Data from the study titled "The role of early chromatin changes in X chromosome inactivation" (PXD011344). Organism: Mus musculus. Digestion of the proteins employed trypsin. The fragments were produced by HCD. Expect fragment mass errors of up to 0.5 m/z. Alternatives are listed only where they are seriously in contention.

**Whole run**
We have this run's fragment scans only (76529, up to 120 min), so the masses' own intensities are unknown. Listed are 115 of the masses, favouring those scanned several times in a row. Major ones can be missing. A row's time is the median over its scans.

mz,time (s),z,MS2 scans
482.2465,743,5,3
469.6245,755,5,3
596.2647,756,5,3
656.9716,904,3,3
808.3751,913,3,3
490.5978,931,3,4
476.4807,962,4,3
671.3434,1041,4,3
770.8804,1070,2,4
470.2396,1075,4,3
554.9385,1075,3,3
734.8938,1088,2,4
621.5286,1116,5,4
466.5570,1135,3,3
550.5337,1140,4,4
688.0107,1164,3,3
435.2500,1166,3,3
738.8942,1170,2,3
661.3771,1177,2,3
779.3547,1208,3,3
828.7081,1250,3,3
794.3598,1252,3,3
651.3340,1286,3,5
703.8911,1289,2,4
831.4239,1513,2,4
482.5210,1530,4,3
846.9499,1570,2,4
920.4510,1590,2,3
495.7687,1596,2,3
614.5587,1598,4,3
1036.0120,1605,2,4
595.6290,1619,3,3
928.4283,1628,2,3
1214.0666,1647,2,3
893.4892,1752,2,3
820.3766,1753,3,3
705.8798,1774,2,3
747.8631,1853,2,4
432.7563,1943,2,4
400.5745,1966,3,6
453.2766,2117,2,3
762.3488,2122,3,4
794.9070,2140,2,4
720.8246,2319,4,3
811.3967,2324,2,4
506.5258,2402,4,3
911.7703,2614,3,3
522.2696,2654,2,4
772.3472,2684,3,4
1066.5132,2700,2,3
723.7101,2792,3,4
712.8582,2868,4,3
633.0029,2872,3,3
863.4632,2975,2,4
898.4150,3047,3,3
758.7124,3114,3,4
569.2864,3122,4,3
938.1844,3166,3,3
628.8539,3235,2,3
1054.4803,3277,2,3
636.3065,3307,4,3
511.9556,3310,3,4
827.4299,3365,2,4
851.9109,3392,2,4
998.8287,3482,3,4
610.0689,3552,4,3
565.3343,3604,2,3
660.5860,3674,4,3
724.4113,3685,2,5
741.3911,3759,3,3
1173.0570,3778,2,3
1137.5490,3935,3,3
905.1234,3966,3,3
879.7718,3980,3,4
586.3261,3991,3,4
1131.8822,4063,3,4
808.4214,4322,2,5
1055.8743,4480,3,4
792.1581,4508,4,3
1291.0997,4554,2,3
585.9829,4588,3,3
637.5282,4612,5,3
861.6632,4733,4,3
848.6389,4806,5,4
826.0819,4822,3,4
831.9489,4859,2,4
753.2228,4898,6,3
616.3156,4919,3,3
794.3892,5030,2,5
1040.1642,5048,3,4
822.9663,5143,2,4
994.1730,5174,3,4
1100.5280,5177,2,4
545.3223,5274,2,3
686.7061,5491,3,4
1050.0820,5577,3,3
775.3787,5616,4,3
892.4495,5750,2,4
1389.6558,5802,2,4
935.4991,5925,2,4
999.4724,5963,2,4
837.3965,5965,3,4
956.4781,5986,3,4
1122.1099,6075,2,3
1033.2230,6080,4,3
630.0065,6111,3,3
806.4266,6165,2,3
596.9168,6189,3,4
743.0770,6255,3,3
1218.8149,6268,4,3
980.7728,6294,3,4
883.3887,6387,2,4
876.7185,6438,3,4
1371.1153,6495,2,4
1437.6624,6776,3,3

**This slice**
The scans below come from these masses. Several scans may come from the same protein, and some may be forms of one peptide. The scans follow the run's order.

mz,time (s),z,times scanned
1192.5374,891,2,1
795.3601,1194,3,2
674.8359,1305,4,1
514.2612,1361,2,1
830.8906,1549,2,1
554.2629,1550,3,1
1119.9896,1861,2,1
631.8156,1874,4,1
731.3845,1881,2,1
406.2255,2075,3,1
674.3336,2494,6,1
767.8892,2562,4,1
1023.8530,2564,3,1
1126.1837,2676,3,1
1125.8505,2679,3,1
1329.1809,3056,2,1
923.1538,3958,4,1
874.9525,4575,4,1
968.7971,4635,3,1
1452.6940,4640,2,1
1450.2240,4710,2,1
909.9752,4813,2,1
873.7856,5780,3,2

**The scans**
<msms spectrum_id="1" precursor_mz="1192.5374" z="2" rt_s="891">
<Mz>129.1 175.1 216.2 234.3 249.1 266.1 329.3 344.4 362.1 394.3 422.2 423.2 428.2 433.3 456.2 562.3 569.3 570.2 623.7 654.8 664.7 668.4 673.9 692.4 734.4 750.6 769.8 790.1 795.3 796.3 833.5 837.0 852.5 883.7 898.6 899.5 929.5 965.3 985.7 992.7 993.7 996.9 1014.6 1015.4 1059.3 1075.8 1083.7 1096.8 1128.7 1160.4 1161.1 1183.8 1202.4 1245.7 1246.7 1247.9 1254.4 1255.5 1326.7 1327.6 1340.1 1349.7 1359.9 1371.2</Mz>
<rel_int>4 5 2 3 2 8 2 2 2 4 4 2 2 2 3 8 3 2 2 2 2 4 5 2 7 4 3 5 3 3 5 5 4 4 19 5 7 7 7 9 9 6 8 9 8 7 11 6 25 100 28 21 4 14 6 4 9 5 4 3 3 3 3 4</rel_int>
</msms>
Top candidate: HQGVM[Oxidation]VGMGQKDCYVGDEAQSK at M+1
Reliability: probable
What each peak is:
- y2, 234.3
- y3, 362.1
- y4, 433.3
- y5, 562.3
- y7, 734.4
- y8, 833.5
- y20++, 1059.3
- b2, 266.1
- b4, 422.2
- b5, 569.3
- b6, 668.4
- y1-H2O, 129.1
- y2-H2O, 216.2
- y3-H2O, 344.4
- b2-NH3, 249.1
- a4, 394.3

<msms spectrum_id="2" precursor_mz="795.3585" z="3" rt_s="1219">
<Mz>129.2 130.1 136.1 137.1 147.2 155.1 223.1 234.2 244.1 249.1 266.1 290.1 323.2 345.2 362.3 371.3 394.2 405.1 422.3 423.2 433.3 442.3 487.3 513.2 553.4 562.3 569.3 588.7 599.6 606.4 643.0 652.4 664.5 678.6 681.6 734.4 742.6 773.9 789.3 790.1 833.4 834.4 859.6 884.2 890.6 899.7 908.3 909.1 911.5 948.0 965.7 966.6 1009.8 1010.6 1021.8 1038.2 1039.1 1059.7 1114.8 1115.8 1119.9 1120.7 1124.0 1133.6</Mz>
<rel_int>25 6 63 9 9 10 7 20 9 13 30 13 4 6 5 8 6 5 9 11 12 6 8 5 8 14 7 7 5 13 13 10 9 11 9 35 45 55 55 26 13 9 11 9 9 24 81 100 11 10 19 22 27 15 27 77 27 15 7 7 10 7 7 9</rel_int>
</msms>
Top candidate: HQGVMVGM[Oxidation]GQKDCYVGDEAQSK at M+1
Reliability: likely
Could also be: HQGVM[Oxidation]VGMGQKDCYVGDEAQSK at M+1 (unlikely)
Too few site-determining ions to place the modification firmly.
What each peak is (top candidate):
- y1, 147.2
- y2, 234.2
- y3, 362.3
- y4, 433.3
- y5, 562.3
- y7, 734.4
- y8, 833.4
- y20++, 1059.7
- b2, 266.1
- b3, 323.2
- b4, 422.3
- b5, 553.4
- b6, 652.4
- b12++, 643.0
- b17++, 911.5
- y1-H2O, 129.2
- y3-NH3, 345.2
- b2-NH3, 249.1
- b4-NH3, 405.1
- a4, 394.2
- prec-H2O+++, 789.3
- imm Y, 136.1

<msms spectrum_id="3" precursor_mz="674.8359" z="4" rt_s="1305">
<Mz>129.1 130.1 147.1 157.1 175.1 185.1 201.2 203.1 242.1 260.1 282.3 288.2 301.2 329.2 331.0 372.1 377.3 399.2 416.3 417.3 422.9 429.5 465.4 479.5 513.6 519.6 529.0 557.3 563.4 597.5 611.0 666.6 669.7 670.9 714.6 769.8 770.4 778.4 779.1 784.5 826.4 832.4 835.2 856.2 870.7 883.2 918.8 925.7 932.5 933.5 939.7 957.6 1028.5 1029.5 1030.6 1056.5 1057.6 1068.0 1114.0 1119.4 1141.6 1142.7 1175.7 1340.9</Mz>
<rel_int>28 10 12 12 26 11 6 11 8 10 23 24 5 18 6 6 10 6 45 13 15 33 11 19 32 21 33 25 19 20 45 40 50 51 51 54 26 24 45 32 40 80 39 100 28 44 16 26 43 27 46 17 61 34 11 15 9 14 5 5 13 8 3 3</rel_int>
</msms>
Top candidate: MAQERLDLAIQAYHHQNNPHGPR
Reliability: confident
What each peak is:
- y1, 175.1
- y3, 329.2
- y5, 563.4
- y5++, 282.3
- y9, 1056.5
- y9++, 529.0
- y10++, 597.5
- y12++, 714.6
- y13++, 778.4
- y13+++, 519.6
- y14++, 835.2
- y14+++, 557.3
- y15++, 870.7
- y19++, 1119.4
- y21+++, 832.4
- b2, 203.1
- b3, 331.0
- b7++, 422.9
- b8, 957.6
- b8++, 479.5
- b9, 1028.5
- b10, 1141.6
- b12, 1340.9
- b12++, 670.9
- y1-H2O, 157.1
- b2-H2O, 185.1
- b9 isotope, 1029.5
- y9 isotope, 1057.6
- b10 isotope, 1142.7

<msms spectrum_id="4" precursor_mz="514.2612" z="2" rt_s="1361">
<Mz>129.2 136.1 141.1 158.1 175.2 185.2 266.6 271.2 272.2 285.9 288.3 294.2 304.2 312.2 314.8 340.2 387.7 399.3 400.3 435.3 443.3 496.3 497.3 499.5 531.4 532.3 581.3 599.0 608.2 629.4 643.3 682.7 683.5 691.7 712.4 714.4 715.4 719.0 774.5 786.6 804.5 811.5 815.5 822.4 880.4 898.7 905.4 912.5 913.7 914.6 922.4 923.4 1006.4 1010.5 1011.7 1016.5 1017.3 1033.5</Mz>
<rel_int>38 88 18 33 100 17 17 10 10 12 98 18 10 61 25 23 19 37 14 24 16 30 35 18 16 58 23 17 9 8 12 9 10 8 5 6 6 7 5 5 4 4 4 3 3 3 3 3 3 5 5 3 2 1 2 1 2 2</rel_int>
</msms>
Top candidate: no reliable match

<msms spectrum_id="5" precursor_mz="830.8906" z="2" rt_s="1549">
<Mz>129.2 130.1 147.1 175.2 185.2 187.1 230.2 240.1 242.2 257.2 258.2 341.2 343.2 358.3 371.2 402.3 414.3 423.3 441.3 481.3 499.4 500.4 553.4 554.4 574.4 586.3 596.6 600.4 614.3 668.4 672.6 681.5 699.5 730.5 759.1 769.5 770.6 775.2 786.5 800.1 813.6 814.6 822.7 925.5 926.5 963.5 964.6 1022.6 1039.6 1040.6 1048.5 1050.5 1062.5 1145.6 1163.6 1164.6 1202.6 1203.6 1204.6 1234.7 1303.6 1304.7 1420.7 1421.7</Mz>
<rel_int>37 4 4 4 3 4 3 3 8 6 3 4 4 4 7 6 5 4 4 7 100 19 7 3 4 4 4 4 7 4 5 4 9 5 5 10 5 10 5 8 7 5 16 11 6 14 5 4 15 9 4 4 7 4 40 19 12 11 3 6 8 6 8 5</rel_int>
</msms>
Top candidate: AGQTTYNGVTDCFRK
Reliability: confident
What each peak is:
- y1, 147.1
- y4, 553.4
- y5, 668.4
- y6, 769.5
- y8, 925.5
- y9, 1039.6
- y10, 1202.6
- y11, 1303.6
- b2, 129.2
- b3, 257.2
- b4, 358.3
- y9-NH3, 1022.6
- b3-NH3, 240.1
- b4-NH3, 341.2
- b5-H2O, 441.3
- y6 isotope, 770.6
- y8 isotope, 926.5
- y9 isotope, 1040.6
- y10 isotope, 1203.6
- y11 isotope, 1304.7

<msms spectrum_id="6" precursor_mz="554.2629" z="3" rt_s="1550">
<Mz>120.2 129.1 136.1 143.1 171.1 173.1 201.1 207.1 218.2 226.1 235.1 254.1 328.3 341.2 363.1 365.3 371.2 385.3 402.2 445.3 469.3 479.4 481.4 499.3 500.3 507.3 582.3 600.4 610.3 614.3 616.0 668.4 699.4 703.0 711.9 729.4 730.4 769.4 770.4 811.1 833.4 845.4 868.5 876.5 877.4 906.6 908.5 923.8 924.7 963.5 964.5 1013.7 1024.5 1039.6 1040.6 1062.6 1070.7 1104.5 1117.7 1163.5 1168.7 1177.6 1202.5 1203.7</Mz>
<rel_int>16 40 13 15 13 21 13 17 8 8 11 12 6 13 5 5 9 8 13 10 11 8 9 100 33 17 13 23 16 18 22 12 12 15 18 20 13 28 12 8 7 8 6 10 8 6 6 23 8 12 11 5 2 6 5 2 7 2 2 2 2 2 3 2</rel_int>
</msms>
The same neutral mass as scan 5, at another charge and at about the same time. Shared peaks include scan 5's y5, y6, y9 and y10.
Top candidate: AGQTTYNGVTDCFRK
Reliability: confident
What each peak is:
- y5, 668.4
- y6, 769.4
- y6++, 385.3
- y7, 868.5
- y9, 1039.6
- y10, 1202.5
- y12++, 703.0
- y8-NH3, 908.5
- b2 or y1-H2O, 129.1
- b4-NH3 or y9-H2O+++, 341.2
- imm F, 120.2
- imm Y, 136.1
- y6 isotope, 770.4
- y9 isotope, 1040.6
- y10 isotope, 1203.7

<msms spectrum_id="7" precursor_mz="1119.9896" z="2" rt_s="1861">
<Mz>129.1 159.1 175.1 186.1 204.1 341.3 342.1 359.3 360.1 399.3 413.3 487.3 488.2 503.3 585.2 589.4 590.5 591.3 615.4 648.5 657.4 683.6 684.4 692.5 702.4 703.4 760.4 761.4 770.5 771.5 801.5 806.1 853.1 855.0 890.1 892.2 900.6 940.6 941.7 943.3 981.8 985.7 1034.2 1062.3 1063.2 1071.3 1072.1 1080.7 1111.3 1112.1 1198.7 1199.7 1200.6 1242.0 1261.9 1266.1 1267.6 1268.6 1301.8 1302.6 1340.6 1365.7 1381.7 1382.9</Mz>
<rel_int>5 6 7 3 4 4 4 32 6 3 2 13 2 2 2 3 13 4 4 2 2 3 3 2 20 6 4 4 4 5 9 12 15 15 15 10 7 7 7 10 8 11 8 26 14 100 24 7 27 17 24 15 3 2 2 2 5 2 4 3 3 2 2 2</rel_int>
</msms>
Top candidate: ATWGDGGDNS[Phospho]PSNVVSKQPSR
Reliability: probable
What each peak is:
- y1, 175.1
- y3, 359.3
- y4, 487.3
- y5, 615.4
- y6, 702.4
- y7, 801.5
- y8, 900.6
- y11, 1198.7
- y12, 1365.7
- y16++, 855.0
- y19++, 1034.2
- b8, 760.4
- y6-H2O, 684.4
- y12-H3PO4, 1267.6
- y13-H3PO4, 1381.7
- y16-H3PO4++, 806.1
- b10-H3PO4, 943.3
- b14-H3PO4, 1340.6
- b19-H3PO4++, 940.6
- a5, 503.3
- y18-H3PO4++ or b18-H3PO4++, 892.2
- prec-H3PO4++, 1071.3
- prec-H2O++, 1111.3
- imm W, 159.1
- y3 isotope, 360.1
- y4 isotope, 488.2
- y6 isotope, 703.4
- y11 isotope, 1199.7
- y12-H3PO4 isotope, 1268.6
- y13-H3PO4 isotope, 1382.9

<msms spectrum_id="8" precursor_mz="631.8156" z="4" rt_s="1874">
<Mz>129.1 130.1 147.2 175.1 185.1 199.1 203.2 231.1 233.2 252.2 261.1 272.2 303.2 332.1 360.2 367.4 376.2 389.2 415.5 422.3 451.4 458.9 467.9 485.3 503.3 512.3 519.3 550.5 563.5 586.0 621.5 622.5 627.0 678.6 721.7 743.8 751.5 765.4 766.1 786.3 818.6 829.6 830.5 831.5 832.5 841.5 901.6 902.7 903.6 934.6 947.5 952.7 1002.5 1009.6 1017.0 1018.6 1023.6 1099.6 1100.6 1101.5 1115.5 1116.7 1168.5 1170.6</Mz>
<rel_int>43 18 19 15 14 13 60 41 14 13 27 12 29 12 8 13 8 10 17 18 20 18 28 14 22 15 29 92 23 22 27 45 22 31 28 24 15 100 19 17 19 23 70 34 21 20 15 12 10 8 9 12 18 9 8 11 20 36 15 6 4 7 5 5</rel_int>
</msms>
Top candidate: EGPRPLSQSAMEAAPTAPTDVDKR
Reliability: probable
What each peak is:
- y1, 175.1
- y2, 303.2
- y6++, 367.4
- y7, 830.5
- y8, 901.6
- y8++, 451.4
- y9, 1002.5
- y10, 1099.6
- y10++, 550.5
- y11, 1170.6
- y11++, 586.0
- y12++, 621.5
- y14++, 751.5
- b9, 952.7
- b10, 1023.6
- b10++, 512.3
- b4-H2O, 422.3
- b7-H2O++, 360.2
- b9-H2O, 934.6
- b5-H2O or y15-H2O+++, 519.3
- y7 isotope, 831.5
- y10 isotope, 1100.6

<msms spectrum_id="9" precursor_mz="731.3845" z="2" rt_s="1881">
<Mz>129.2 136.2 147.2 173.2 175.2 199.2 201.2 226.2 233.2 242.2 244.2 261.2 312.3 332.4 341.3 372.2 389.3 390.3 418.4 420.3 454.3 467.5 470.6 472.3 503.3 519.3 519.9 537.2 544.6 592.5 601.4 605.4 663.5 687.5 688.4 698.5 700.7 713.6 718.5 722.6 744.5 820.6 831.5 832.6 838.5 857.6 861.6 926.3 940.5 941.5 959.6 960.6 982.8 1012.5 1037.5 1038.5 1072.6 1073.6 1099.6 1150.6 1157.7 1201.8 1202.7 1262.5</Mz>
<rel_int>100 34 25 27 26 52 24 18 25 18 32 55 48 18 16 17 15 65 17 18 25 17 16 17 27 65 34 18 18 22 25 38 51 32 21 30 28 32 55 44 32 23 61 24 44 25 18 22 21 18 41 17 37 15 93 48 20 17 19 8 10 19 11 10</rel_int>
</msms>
Top candidate: MEELKILSEQNK
Reliability: confident
What each peak is:
- y1, 147.2
- y3, 389.3
- y5, 605.4
- y6, 718.5
- y7, 831.5
- y8, 959.6
- y9, 1072.6
- y10, 1201.8
- b3, 390.3
- b4, 503.3
- b6, 744.5
- b7, 857.6
- b9, 1073.6
- y1-H2O, 129.2
- b3-H2O, 372.2
- a2, 233.2
- y2 or b2, 261.2
- y10-H2O++ or b10-H2O++, 592.5
- y10++ or b10++, 601.4
- prec-H2O++, 722.6
- y7 isotope, 832.6
- y8 isotope, 960.6
- y10 isotope, 1202.7

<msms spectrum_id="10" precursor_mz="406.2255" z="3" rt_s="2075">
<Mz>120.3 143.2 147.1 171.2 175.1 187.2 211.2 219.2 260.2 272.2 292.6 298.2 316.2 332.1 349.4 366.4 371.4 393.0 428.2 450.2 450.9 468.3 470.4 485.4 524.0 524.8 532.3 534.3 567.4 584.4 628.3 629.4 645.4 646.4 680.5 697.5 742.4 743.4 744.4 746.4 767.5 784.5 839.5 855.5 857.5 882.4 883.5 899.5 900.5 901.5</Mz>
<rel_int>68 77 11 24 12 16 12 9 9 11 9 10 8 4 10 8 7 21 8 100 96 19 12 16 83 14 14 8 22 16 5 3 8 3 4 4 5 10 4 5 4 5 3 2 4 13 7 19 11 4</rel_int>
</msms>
Top candidate: AVFPSMVGRPR
Reliability: confident
What each peak is:
- y1, 175.1
- y2, 272.2
- y3, 428.2
- y4, 485.4
- y5, 584.4
- y5++, 292.6
- y8, 899.5
- y8++, 450.2
- y9++, 524.0
- b2, 171.2
- y4-NH3, 468.3
- y5-NH3, 567.4
- y7-H2O, 784.5
- a2, 143.2
- imm F, 120.3
- y8 isotope, 900.5

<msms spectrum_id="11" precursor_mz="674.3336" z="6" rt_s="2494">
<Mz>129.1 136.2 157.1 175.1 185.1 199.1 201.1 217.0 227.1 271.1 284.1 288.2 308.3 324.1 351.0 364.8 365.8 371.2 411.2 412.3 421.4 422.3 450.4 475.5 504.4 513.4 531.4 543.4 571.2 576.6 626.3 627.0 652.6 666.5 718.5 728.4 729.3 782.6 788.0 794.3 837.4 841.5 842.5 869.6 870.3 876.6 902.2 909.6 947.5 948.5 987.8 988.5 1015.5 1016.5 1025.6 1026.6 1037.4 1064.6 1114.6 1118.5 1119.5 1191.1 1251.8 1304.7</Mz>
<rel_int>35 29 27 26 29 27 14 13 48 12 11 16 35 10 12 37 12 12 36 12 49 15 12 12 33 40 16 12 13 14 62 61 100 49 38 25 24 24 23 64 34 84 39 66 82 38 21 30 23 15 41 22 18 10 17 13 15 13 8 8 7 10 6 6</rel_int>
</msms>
Top candidate: RSFSHLLPSPEPSPEGSYVGQHSQGLGGHYADSYLKR
Reliability: probable
What each peak is:
- y1, 175.1
- y5, 666.5
- y8, 1015.5
- y18++, 987.8
- y19++, 1037.4
- y22+++, 794.3
- y23+++, 837.4
- y24+++, 869.6
- b5++, 308.3
- b6, 728.4
- b6++, 364.8
- b7, 841.5
- b7++, 421.4
- b9, 1025.6
- b9++, 513.4
- b11, 1251.8
- b11++, 626.3
- b13++, 718.5
- y1-H2O, 157.1
- b2-NH3, 227.1
- a1, 129.1
- imm Y, 136.2
- b7 isotope, 842.5
- y8 isotope, 1016.5
- b9 isotope, 1026.6

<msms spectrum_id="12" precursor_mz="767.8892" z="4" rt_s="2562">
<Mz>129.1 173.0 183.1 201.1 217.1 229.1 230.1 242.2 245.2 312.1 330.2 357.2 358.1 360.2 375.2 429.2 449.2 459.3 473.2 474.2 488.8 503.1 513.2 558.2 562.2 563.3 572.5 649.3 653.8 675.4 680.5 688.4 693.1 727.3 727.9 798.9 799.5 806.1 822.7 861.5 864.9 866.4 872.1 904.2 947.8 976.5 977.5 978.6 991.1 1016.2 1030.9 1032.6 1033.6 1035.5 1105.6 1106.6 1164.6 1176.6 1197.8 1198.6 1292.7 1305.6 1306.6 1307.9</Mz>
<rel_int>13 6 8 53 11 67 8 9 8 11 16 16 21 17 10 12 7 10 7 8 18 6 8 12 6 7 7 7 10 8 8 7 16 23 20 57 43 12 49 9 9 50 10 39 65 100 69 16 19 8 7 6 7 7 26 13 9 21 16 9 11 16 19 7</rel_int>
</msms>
Top candidate: VEMLMAPSKEQDVLLSHQDTKQEGGLGK
Reliability: confident
What each peak is:
- y7, 688.4
- y9++, 459.3
- y12++, 649.3
- y13++, 693.1
- y15++, 806.1
- y20++, 1105.6
- y22++, 1197.8
- y22+++, 798.9
- y23+++, 822.7
- y24+++, 866.4
- y26+++, 947.8
- b2, 229.1
- b3, 360.2
- b4, 473.2
- b6, 675.4
- b12++, 680.5
- y1-H2O, 129.1
- y4-NH3, 357.2
- a2, 201.1
- y25+++ or y17-H2O++, 904.2

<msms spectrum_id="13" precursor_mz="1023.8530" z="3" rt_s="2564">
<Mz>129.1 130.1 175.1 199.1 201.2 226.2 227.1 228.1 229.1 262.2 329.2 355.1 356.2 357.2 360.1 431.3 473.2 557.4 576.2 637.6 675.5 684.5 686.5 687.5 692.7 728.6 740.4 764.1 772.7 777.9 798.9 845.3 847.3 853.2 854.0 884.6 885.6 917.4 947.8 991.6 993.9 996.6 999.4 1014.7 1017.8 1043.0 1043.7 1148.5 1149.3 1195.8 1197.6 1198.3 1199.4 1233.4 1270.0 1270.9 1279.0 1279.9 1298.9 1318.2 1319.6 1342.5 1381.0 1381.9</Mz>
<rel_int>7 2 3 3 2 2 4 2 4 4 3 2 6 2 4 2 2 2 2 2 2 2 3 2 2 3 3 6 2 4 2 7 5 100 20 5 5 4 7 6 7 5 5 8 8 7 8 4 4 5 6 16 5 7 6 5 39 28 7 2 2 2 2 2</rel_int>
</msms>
Top candidate: VEMLMAPSKEQDVLLSHQDTKQEGGLGK at M+1
Reliability: probable
What each peak is:
- y5, 431.3
- y9, 917.4
- y22++, 1197.6
- y23++, 1233.4
- y24++, 1298.9
- b2, 229.1
- b3, 360.1
- b4, 473.2
- y1-H2O, 129.1
- b12-NH3, 1342.5
- prec-H2O+++, 1017.8

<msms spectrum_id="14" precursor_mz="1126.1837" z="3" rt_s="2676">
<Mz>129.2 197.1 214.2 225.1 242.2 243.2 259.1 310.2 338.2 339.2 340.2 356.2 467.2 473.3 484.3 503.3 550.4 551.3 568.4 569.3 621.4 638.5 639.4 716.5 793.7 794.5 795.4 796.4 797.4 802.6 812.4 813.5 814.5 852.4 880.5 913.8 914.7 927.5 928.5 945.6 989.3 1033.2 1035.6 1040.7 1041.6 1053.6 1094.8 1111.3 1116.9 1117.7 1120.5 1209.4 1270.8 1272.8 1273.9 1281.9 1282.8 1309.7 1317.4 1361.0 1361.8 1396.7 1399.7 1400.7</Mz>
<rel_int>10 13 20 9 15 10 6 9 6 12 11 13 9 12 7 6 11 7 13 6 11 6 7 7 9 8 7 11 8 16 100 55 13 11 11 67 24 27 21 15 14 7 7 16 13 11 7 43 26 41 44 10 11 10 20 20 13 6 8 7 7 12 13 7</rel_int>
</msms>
Top candidate: QLNQTASAPNHTADN[Deamidated]GVGAEEETLDPNQYYK
Reliability: possible
Could also be: QLNQTASAPNHTADNGVGAEEETLDPNQYYK at M+1 (unlikely); QLNQTASAPN[Deamidated]HTADNGVGAEEETLDPNQYYK (unlikely)
What each peak is (top candidate):
- y2, 310.2
- y3, 473.3
- y6, 812.4
- y7, 927.5
- y8, 1040.7
- y10, 1270.8
- y11, 1399.7
- y25++, 1361.0
- y26++, 1396.7
- b2, 242.2
- b3, 356.2
- b4, 484.3
- y1-H2O, 129.2
- b2-NH3, 225.1
- b3-H2O, 338.2
- b3-NH3, 339.2
- b4-NH3, 467.2
- b5-NH3, 568.4
- b6-H2O, 638.5
- b6-NH3, 639.4
- b8-H2O, 796.4
- b16-H2O++, 802.6
- b18-H2O++, 880.5
- a2, 214.2
- prec-H2O+++, 1120.5
- b5-NH3 isotope, 569.3
- y6 isotope, 813.5
- y8 isotope, 1041.6
- y11 isotope, 1400.7

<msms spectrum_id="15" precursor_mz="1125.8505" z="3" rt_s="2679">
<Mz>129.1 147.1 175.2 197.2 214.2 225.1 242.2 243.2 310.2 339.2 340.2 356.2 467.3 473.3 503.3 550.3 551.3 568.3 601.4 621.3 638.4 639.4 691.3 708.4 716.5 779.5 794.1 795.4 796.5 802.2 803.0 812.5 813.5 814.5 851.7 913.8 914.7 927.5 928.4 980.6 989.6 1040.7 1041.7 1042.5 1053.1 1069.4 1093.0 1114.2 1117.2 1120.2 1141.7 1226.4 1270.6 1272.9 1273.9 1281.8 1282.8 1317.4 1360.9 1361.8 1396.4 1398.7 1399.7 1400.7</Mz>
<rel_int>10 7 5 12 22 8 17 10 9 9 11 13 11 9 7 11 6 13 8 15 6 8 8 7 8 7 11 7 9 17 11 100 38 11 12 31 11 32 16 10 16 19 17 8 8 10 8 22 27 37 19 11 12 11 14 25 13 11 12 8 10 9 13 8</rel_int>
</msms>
Top candidate: QLNQTASAPNHTADNGVGAEEETLDPNQYYK
Reliability: confident
What each peak is:
- y1, 147.1
- y2, 310.2
- y3, 473.3
- y4, 601.4
- y6, 812.5
- y7, 927.5
- y9, 1141.7
- y10, 1270.6
- y11, 1399.7
- y23++, 1281.8
- y24++, 1317.4
- y25++, 1360.9
- y26++, 1396.4
- b2, 242.2
- b3, 356.2
- y1-H2O, 129.1
- y6-NH3, 795.4
- y11-H2O++, 691.3
- b2-NH3, 225.1
- b3-NH3, 339.2
- b4-NH3, 467.3
- b5-NH3, 568.3
- b6-H2O, 638.4
- b6-NH3, 639.4
- b8-H2O, 796.5
- a2, 214.2
- prec-H2O+++, 1120.2
- y6 isotope, 813.5
- y7 isotope, 928.4
- y11 isotope, 1400.7

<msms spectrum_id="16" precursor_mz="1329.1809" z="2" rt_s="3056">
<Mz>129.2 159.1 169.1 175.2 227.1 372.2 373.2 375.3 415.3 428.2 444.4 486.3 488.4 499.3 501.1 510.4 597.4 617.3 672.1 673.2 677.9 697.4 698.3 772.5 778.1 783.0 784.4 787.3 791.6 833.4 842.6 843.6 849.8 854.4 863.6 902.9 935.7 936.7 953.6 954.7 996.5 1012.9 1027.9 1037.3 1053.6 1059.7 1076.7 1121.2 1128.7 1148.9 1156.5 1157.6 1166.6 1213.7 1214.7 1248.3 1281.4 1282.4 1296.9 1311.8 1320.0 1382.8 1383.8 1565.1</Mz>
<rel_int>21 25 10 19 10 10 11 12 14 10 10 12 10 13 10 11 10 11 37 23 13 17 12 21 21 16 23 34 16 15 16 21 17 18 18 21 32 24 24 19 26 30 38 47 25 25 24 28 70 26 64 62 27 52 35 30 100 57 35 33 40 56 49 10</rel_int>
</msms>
Top candidate: AVGSSPMGSSEGLLGLGPGPNGHSHLLK at M+1
Reliability: probable
What each peak is:
- y3, 373.2
- y4, 510.4
- y5, 597.4
- y7, 791.6
- y10, 1059.7
- y11, 1156.5
- y12, 1213.7
- y14, 1383.8
- b6, 499.3
- y1-H2O, 129.2
- b10-H2O, 843.6
- a10, 833.4
- prec-H2O++, 1320.0
- y12 isotope, 1214.7

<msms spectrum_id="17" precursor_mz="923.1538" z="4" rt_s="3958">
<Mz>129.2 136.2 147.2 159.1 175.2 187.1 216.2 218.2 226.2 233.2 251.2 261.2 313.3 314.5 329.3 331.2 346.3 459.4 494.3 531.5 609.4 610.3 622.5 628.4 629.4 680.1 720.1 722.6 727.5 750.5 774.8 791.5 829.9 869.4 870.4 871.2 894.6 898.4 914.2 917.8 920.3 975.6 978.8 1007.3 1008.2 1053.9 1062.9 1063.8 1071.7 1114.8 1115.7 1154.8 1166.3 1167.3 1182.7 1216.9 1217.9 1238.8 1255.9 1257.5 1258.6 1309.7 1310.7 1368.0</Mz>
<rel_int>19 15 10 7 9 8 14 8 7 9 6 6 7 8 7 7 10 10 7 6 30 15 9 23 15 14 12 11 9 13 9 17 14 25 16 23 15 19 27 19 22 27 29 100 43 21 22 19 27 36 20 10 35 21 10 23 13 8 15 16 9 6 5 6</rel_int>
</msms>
Top candidate: SKDYDPYSDGETCSQGSEDNFDKELQQYIQAK at M+1
Reliability: probable
What each peak is:
- y1, 147.2
- y2, 218.2
- y3, 346.3
- y4, 459.4
- y5, 622.5
- y6, 750.5
- y16++, 978.8
- y17++, 1007.3
- y19++, 1114.8
- y20++, 1166.3
- y21++, 1216.9
- y23++, 1309.7
- b2, 216.2
- b3, 331.2
- b4, 494.3
- b5, 609.4
- b7, 869.4
- b11, 1257.5
- b12++, 680.1
- b14++, 774.8
- b18++, 975.6
- y1-H2O, 129.2
- y3-NH3, 329.3
- b3-H2O, 313.3
- b21-H2O++, 1154.8
- imm Y, 136.2
- b5 isotope, 610.3
- b7 isotope, 870.4
- b11 isotope, 1258.6

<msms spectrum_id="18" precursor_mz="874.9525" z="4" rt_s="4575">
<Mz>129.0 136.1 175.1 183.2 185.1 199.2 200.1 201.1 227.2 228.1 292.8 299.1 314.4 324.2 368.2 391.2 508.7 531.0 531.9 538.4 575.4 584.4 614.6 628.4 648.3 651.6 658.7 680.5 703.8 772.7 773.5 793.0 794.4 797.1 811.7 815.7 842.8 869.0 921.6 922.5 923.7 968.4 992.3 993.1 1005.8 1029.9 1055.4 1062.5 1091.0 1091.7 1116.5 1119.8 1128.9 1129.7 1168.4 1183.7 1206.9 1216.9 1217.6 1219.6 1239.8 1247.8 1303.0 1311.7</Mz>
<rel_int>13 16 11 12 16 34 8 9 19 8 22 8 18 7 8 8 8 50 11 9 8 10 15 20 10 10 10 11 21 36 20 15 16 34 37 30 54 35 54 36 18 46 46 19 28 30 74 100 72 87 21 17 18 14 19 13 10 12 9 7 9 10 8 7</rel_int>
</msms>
Top candidate: LLSPIASNRLPPEPGLPDSYGFDYPTDVGPRR
Reliability: probable
What each peak is:
- y1, 175.1
- y5, 584.4
- y5++, 292.8
- y9++, 531.0
- y14++, 815.7
- y16++, 921.6
- y19++, 1055.4
- y19+++, 703.8
- y20++, 1119.8
- y21++, 1168.4
- y22++, 1216.9
- y22+++, 811.7
- y26+++, 968.4
- y27+++, 992.3
- y28+++, 1029.9
- y30+++, 1091.0
- y31+++, 1128.9
- b2, 227.2
- b23++, 1219.6
- a2, 199.2
- imm Y, 136.1

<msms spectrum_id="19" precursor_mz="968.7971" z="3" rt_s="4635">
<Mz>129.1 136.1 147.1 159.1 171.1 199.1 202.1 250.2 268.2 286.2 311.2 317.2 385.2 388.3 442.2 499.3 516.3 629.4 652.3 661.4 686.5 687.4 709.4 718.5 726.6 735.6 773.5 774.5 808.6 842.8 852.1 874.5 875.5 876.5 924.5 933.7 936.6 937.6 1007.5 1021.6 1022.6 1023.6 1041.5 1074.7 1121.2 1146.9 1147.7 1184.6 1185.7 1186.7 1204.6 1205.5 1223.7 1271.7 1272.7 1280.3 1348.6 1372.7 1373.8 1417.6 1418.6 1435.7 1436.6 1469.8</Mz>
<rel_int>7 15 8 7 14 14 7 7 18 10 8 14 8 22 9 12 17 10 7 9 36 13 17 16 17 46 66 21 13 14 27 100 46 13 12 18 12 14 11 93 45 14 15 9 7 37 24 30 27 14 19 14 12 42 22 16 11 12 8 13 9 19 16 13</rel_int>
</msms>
Top candidate: SGGGSGGPLSHFYSGSPTSYFTSGLQAGLK
Reliability: confident
What each peak is:
- y1, 147.1
- y3, 317.2
- y3++, 159.1
- y4, 388.3
- y5, 516.3
- y6, 629.4
- y7, 686.5
- y8, 773.5
- y9, 874.5
- y10, 1021.6
- y11, 1184.6
- y12, 1271.7
- y13, 1372.7
- y14, 1469.8
- y14++, 735.6
- y20++, 1074.7
- y25++, 1280.3
- b3, 202.1
- b12, 1041.5
- b13, 1204.6
- b15, 1348.6
- b16, 1435.7
- b16++, 718.5
- y1-H2O, 129.1
- y5-NH3, 499.3
- b6-H2O, 385.2
- b7-H2O, 442.2
- b9-H2O, 652.3
- b16-H2O++, 709.4
- b18-H2O++, 808.6
- b19-H2O++, 852.1
- imm Y, 136.1
- y7 isotope, 687.4
- y8 isotope, 774.5
- y9 isotope, 875.5
- y10 isotope, 1022.6
- y11 isotope, 1185.7
- b13 isotope, 1205.5
- y12 isotope, 1272.7
- y13 isotope, 1373.8
- b16 isotope, 1436.6

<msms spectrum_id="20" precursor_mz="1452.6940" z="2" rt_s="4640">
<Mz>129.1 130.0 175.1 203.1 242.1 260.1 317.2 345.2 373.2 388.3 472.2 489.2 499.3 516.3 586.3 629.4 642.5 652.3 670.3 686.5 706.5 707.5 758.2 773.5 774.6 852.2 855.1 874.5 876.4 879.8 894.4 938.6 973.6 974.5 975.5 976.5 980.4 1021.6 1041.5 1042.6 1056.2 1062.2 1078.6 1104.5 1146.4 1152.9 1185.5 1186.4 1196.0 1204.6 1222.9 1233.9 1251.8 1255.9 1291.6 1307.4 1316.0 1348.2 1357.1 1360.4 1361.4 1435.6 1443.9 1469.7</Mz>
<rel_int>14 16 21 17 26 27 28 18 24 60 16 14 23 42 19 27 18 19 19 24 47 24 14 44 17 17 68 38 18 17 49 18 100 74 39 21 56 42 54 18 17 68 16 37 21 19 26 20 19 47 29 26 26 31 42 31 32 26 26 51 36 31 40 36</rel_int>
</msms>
The same neutral mass as scan 19, in a different charge state and at about the same time. The peaks in common include scan 19's y4, y5, y6, y7, y8, y9, y10 and y14.
Top candidate: SGGGSGGPLSHFYSGSPTSYFTSGLQAGLK
Reliability: confident
What each peak is:
- y2, 260.1
- y3, 317.2
- y4, 388.3
- y5, 516.3
- y6, 629.4
- y7, 686.5
- y8, 773.5
- y9, 874.5
- y10, 1021.6
- y14, 1469.7
- y24++, 1251.8
- b9, 670.3
- b11, 894.4
- b12, 1041.5
- b13, 1204.6
- b14, 1291.6
- b16, 1435.6
- y1-H2O, 129.1
- y5-NH3, 499.3
- b9-H2O, 652.3
- b11-H2O, 876.4
- y2-H2O or b4-NH3, 242.1
- prec-H2O++, 1443.9
- y8 isotope, 774.6
- b12 isotope, 1042.6

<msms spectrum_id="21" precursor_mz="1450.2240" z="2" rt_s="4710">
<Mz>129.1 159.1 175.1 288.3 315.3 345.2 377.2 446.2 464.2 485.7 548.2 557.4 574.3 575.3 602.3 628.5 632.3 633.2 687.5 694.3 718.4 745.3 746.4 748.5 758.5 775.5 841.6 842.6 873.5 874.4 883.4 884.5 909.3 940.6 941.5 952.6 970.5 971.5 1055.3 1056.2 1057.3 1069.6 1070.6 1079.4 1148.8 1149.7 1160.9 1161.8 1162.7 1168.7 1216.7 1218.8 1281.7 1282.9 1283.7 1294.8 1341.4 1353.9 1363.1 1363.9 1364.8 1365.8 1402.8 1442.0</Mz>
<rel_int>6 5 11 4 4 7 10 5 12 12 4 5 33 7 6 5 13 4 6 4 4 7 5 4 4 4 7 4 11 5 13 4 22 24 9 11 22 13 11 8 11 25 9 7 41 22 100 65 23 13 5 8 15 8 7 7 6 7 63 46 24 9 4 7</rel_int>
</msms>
Top candidate: [Gln->pyro-Glu]-QHQSPALQSTDDEVVLVEGPVLPQSSR
Reliability: confident
What each peak is:
- y1, 175.1
- y5, 574.3
- y6, 687.5
- y8, 883.4
- y9, 940.6
- y10, 1069.6
- y11, 1168.7
- y12, 1281.7
- y18++, 970.5
- y23++, 1218.8
- b3, 377.2
- b4, 464.2
- b6, 632.3
- b7, 745.3
- b8, 873.5
- b26++, 1363.1
- y5-NH3, 557.4
- b4-H2O, 446.2
- y5 isotope, 575.3
- b6 isotope, 633.2
- b8 isotope, 874.4
- y8 isotope, 884.5
- y9 isotope, 941.5
- y10 isotope, 1070.6
- y12 isotope, 1282.9

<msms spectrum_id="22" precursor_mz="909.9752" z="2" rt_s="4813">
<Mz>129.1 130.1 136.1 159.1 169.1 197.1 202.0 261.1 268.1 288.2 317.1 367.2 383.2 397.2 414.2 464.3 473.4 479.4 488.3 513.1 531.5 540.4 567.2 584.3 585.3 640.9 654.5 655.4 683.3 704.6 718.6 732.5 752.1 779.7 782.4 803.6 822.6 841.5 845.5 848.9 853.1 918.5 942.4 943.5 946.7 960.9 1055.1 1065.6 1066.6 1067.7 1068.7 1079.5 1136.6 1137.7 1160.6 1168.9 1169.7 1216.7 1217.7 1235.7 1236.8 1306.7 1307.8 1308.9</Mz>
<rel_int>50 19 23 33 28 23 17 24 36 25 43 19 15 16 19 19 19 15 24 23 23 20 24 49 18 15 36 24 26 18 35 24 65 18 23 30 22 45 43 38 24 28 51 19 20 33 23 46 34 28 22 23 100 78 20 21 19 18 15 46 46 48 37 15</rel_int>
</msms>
Top candidate: SNDPVAVAFADMLKVNK
Reliability: confident
What each peak is:
- y2, 261.1
- y4, 488.3
- y6, 732.5
- y8, 918.5
- y9, 1065.6
- y10, 1136.6
- y11, 1235.7
- y12, 1306.7
- y14++, 752.1
- b2, 202.0
- b3, 317.1
- b4, 414.2
- b5, 513.1
- b6, 584.3
- b7, 683.3
- y1-H2O, 129.1
- b4-NH3, 397.2
- b6-NH3, 567.2
- b6 isotope, 585.3
- y9 isotope, 1066.6
- y10 isotope, 1137.7
- y12 isotope, 1307.8

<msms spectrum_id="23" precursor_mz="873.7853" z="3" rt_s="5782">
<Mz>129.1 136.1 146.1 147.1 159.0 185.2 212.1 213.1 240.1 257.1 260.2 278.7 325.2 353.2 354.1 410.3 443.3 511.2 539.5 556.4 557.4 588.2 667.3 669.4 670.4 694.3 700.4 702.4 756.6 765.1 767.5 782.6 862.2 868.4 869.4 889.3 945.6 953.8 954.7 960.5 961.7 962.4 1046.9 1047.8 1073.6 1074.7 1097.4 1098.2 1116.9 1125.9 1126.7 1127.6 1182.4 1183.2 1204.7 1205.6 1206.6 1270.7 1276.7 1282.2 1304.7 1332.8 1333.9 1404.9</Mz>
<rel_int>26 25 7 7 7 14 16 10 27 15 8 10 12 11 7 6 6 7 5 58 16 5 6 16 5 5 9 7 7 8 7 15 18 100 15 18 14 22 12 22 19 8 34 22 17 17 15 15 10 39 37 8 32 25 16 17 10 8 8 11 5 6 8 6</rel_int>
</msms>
Top candidate: QQLGTSVELEMAKMLEENTNILK
Reliability: confident
What each peak is:
- y2, 260.2
- y5, 588.2
- y8, 960.5
- y9, 1073.6
- y10, 1204.7
- y11, 1332.8
- y11++, 667.3
- y15++, 889.3
- y16++, 953.8
- y17+++, 669.4
- y18++, 1046.9
- y19++, 1097.4
- y20++, 1125.9
- y21++, 1182.4
- b2, 257.1
- b2-NH3, 240.1
- b3-NH3, 353.2
- b4-NH3, 410.3
- b5-NH3, 511.2
- b12-NH3, 1270.7
- b14-H2O++, 765.1
- y1-H2O or b2++, 129.1

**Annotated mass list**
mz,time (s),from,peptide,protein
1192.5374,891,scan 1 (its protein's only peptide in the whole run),HQGVM[Oxidation]VGMGQKDCYVGDEAQSK at M+1,Actbl2 (rests on one peptide)
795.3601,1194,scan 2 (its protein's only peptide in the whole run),HQGVMVGM[Oxidation]GQKDCYVGDEAQSK at M+1 (site uncertain),Actbl2 (rests on one peptide)
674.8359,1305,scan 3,MAQERLDLAIQAYHHQNNPHGPR,Gjc1
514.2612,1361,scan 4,not assigned,-
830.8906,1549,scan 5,AGQTTYNGVTDCFRK,Slc25a13
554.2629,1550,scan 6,AGQTTYNGVTDCFRK,Slc25a13
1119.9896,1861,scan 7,ATWGDGGDNS[Phospho]PSNVVSKQPSR,Snap23
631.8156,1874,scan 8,EGPRPLSQSAMEAAPTAPTDVDKR,Palm3
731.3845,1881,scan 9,MEELKILSEQNK,Ktn1
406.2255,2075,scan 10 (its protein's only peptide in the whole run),AVFPSMVGRPR,Actbl2 (rests on one peptide)
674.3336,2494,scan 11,RSFSHLLPSPEPSPEGSYVGQHSQGLGGHYADSYLKR,Raver1
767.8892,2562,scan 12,VEMLMAPSKEQDVLLSHQDTKQEGGLGK,Ktn1
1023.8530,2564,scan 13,VEMLMAPSKEQDVLLSHQDTKQEGGLGK at M+1,Ktn1
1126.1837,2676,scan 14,QLNQTASAPNHTADN[Deamidated]GVGAEEETLDPNQYYK (modification uncertain),Kars1
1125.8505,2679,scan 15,QLNQTASAPNHTADNGVGAEEETLDPNQYYK,Kars1
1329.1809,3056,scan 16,AVGSSPMGSSEGLLGLGPGPNGHSHLLK at M+1,Raver1
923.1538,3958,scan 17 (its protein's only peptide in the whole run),SKDYDPYSDGETCSQGSEDNFDKELQQYIQAK at M+1,Zc3h8 (rests on one peptide)
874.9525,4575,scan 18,LLSPIASNRLPPEPGLPDSYGFDYPTDVGPRR,Raver1
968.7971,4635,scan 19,SGGGSGGPLSHFYSGSPTSYFTSGLQAGLK,Raver1
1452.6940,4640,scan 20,SGGGSGGPLSHFYSGSPTSYFTSGLQAGLK,Raver1
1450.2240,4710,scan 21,[Gln->pyro-Glu]-QHQSPALQSTDDEVVLVEGPVLPQSSR,Nfatc2ip
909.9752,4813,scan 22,SNDPVAVAFADMLKVNK,Tmod3
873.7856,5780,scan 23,QQLGTSVELEMAKMLEENTNILK,Tmod3

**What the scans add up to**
- Scans 1, 2 and 10: 2 peptides of Beta-actin-like protein 2 (Actbl2, Q8BFZ3). These scans cover residues 30-62 of its 376 residues.
- Scans 9, 12 and 13: 2 peptides of Kinectin (Ktn1, Q61595). These scans cover residues 183-210 and 700-711 of its 1327 residues.
- Scans 11, 16, 18, 19 and 20: 4 peptides of Ribonucleoprotein PTB-binding 1 (Raver1, Q9CW46). These scans cover residues 574-605, 637-666, 673-700 and 708-744 of its 748 residues.
- Scans 22 and 23: 2 peptides of Tropomodulin-3 (Tmod3, Q9JHJ0). These scans cover residues 239-255 and 295-317 of its 352 residues.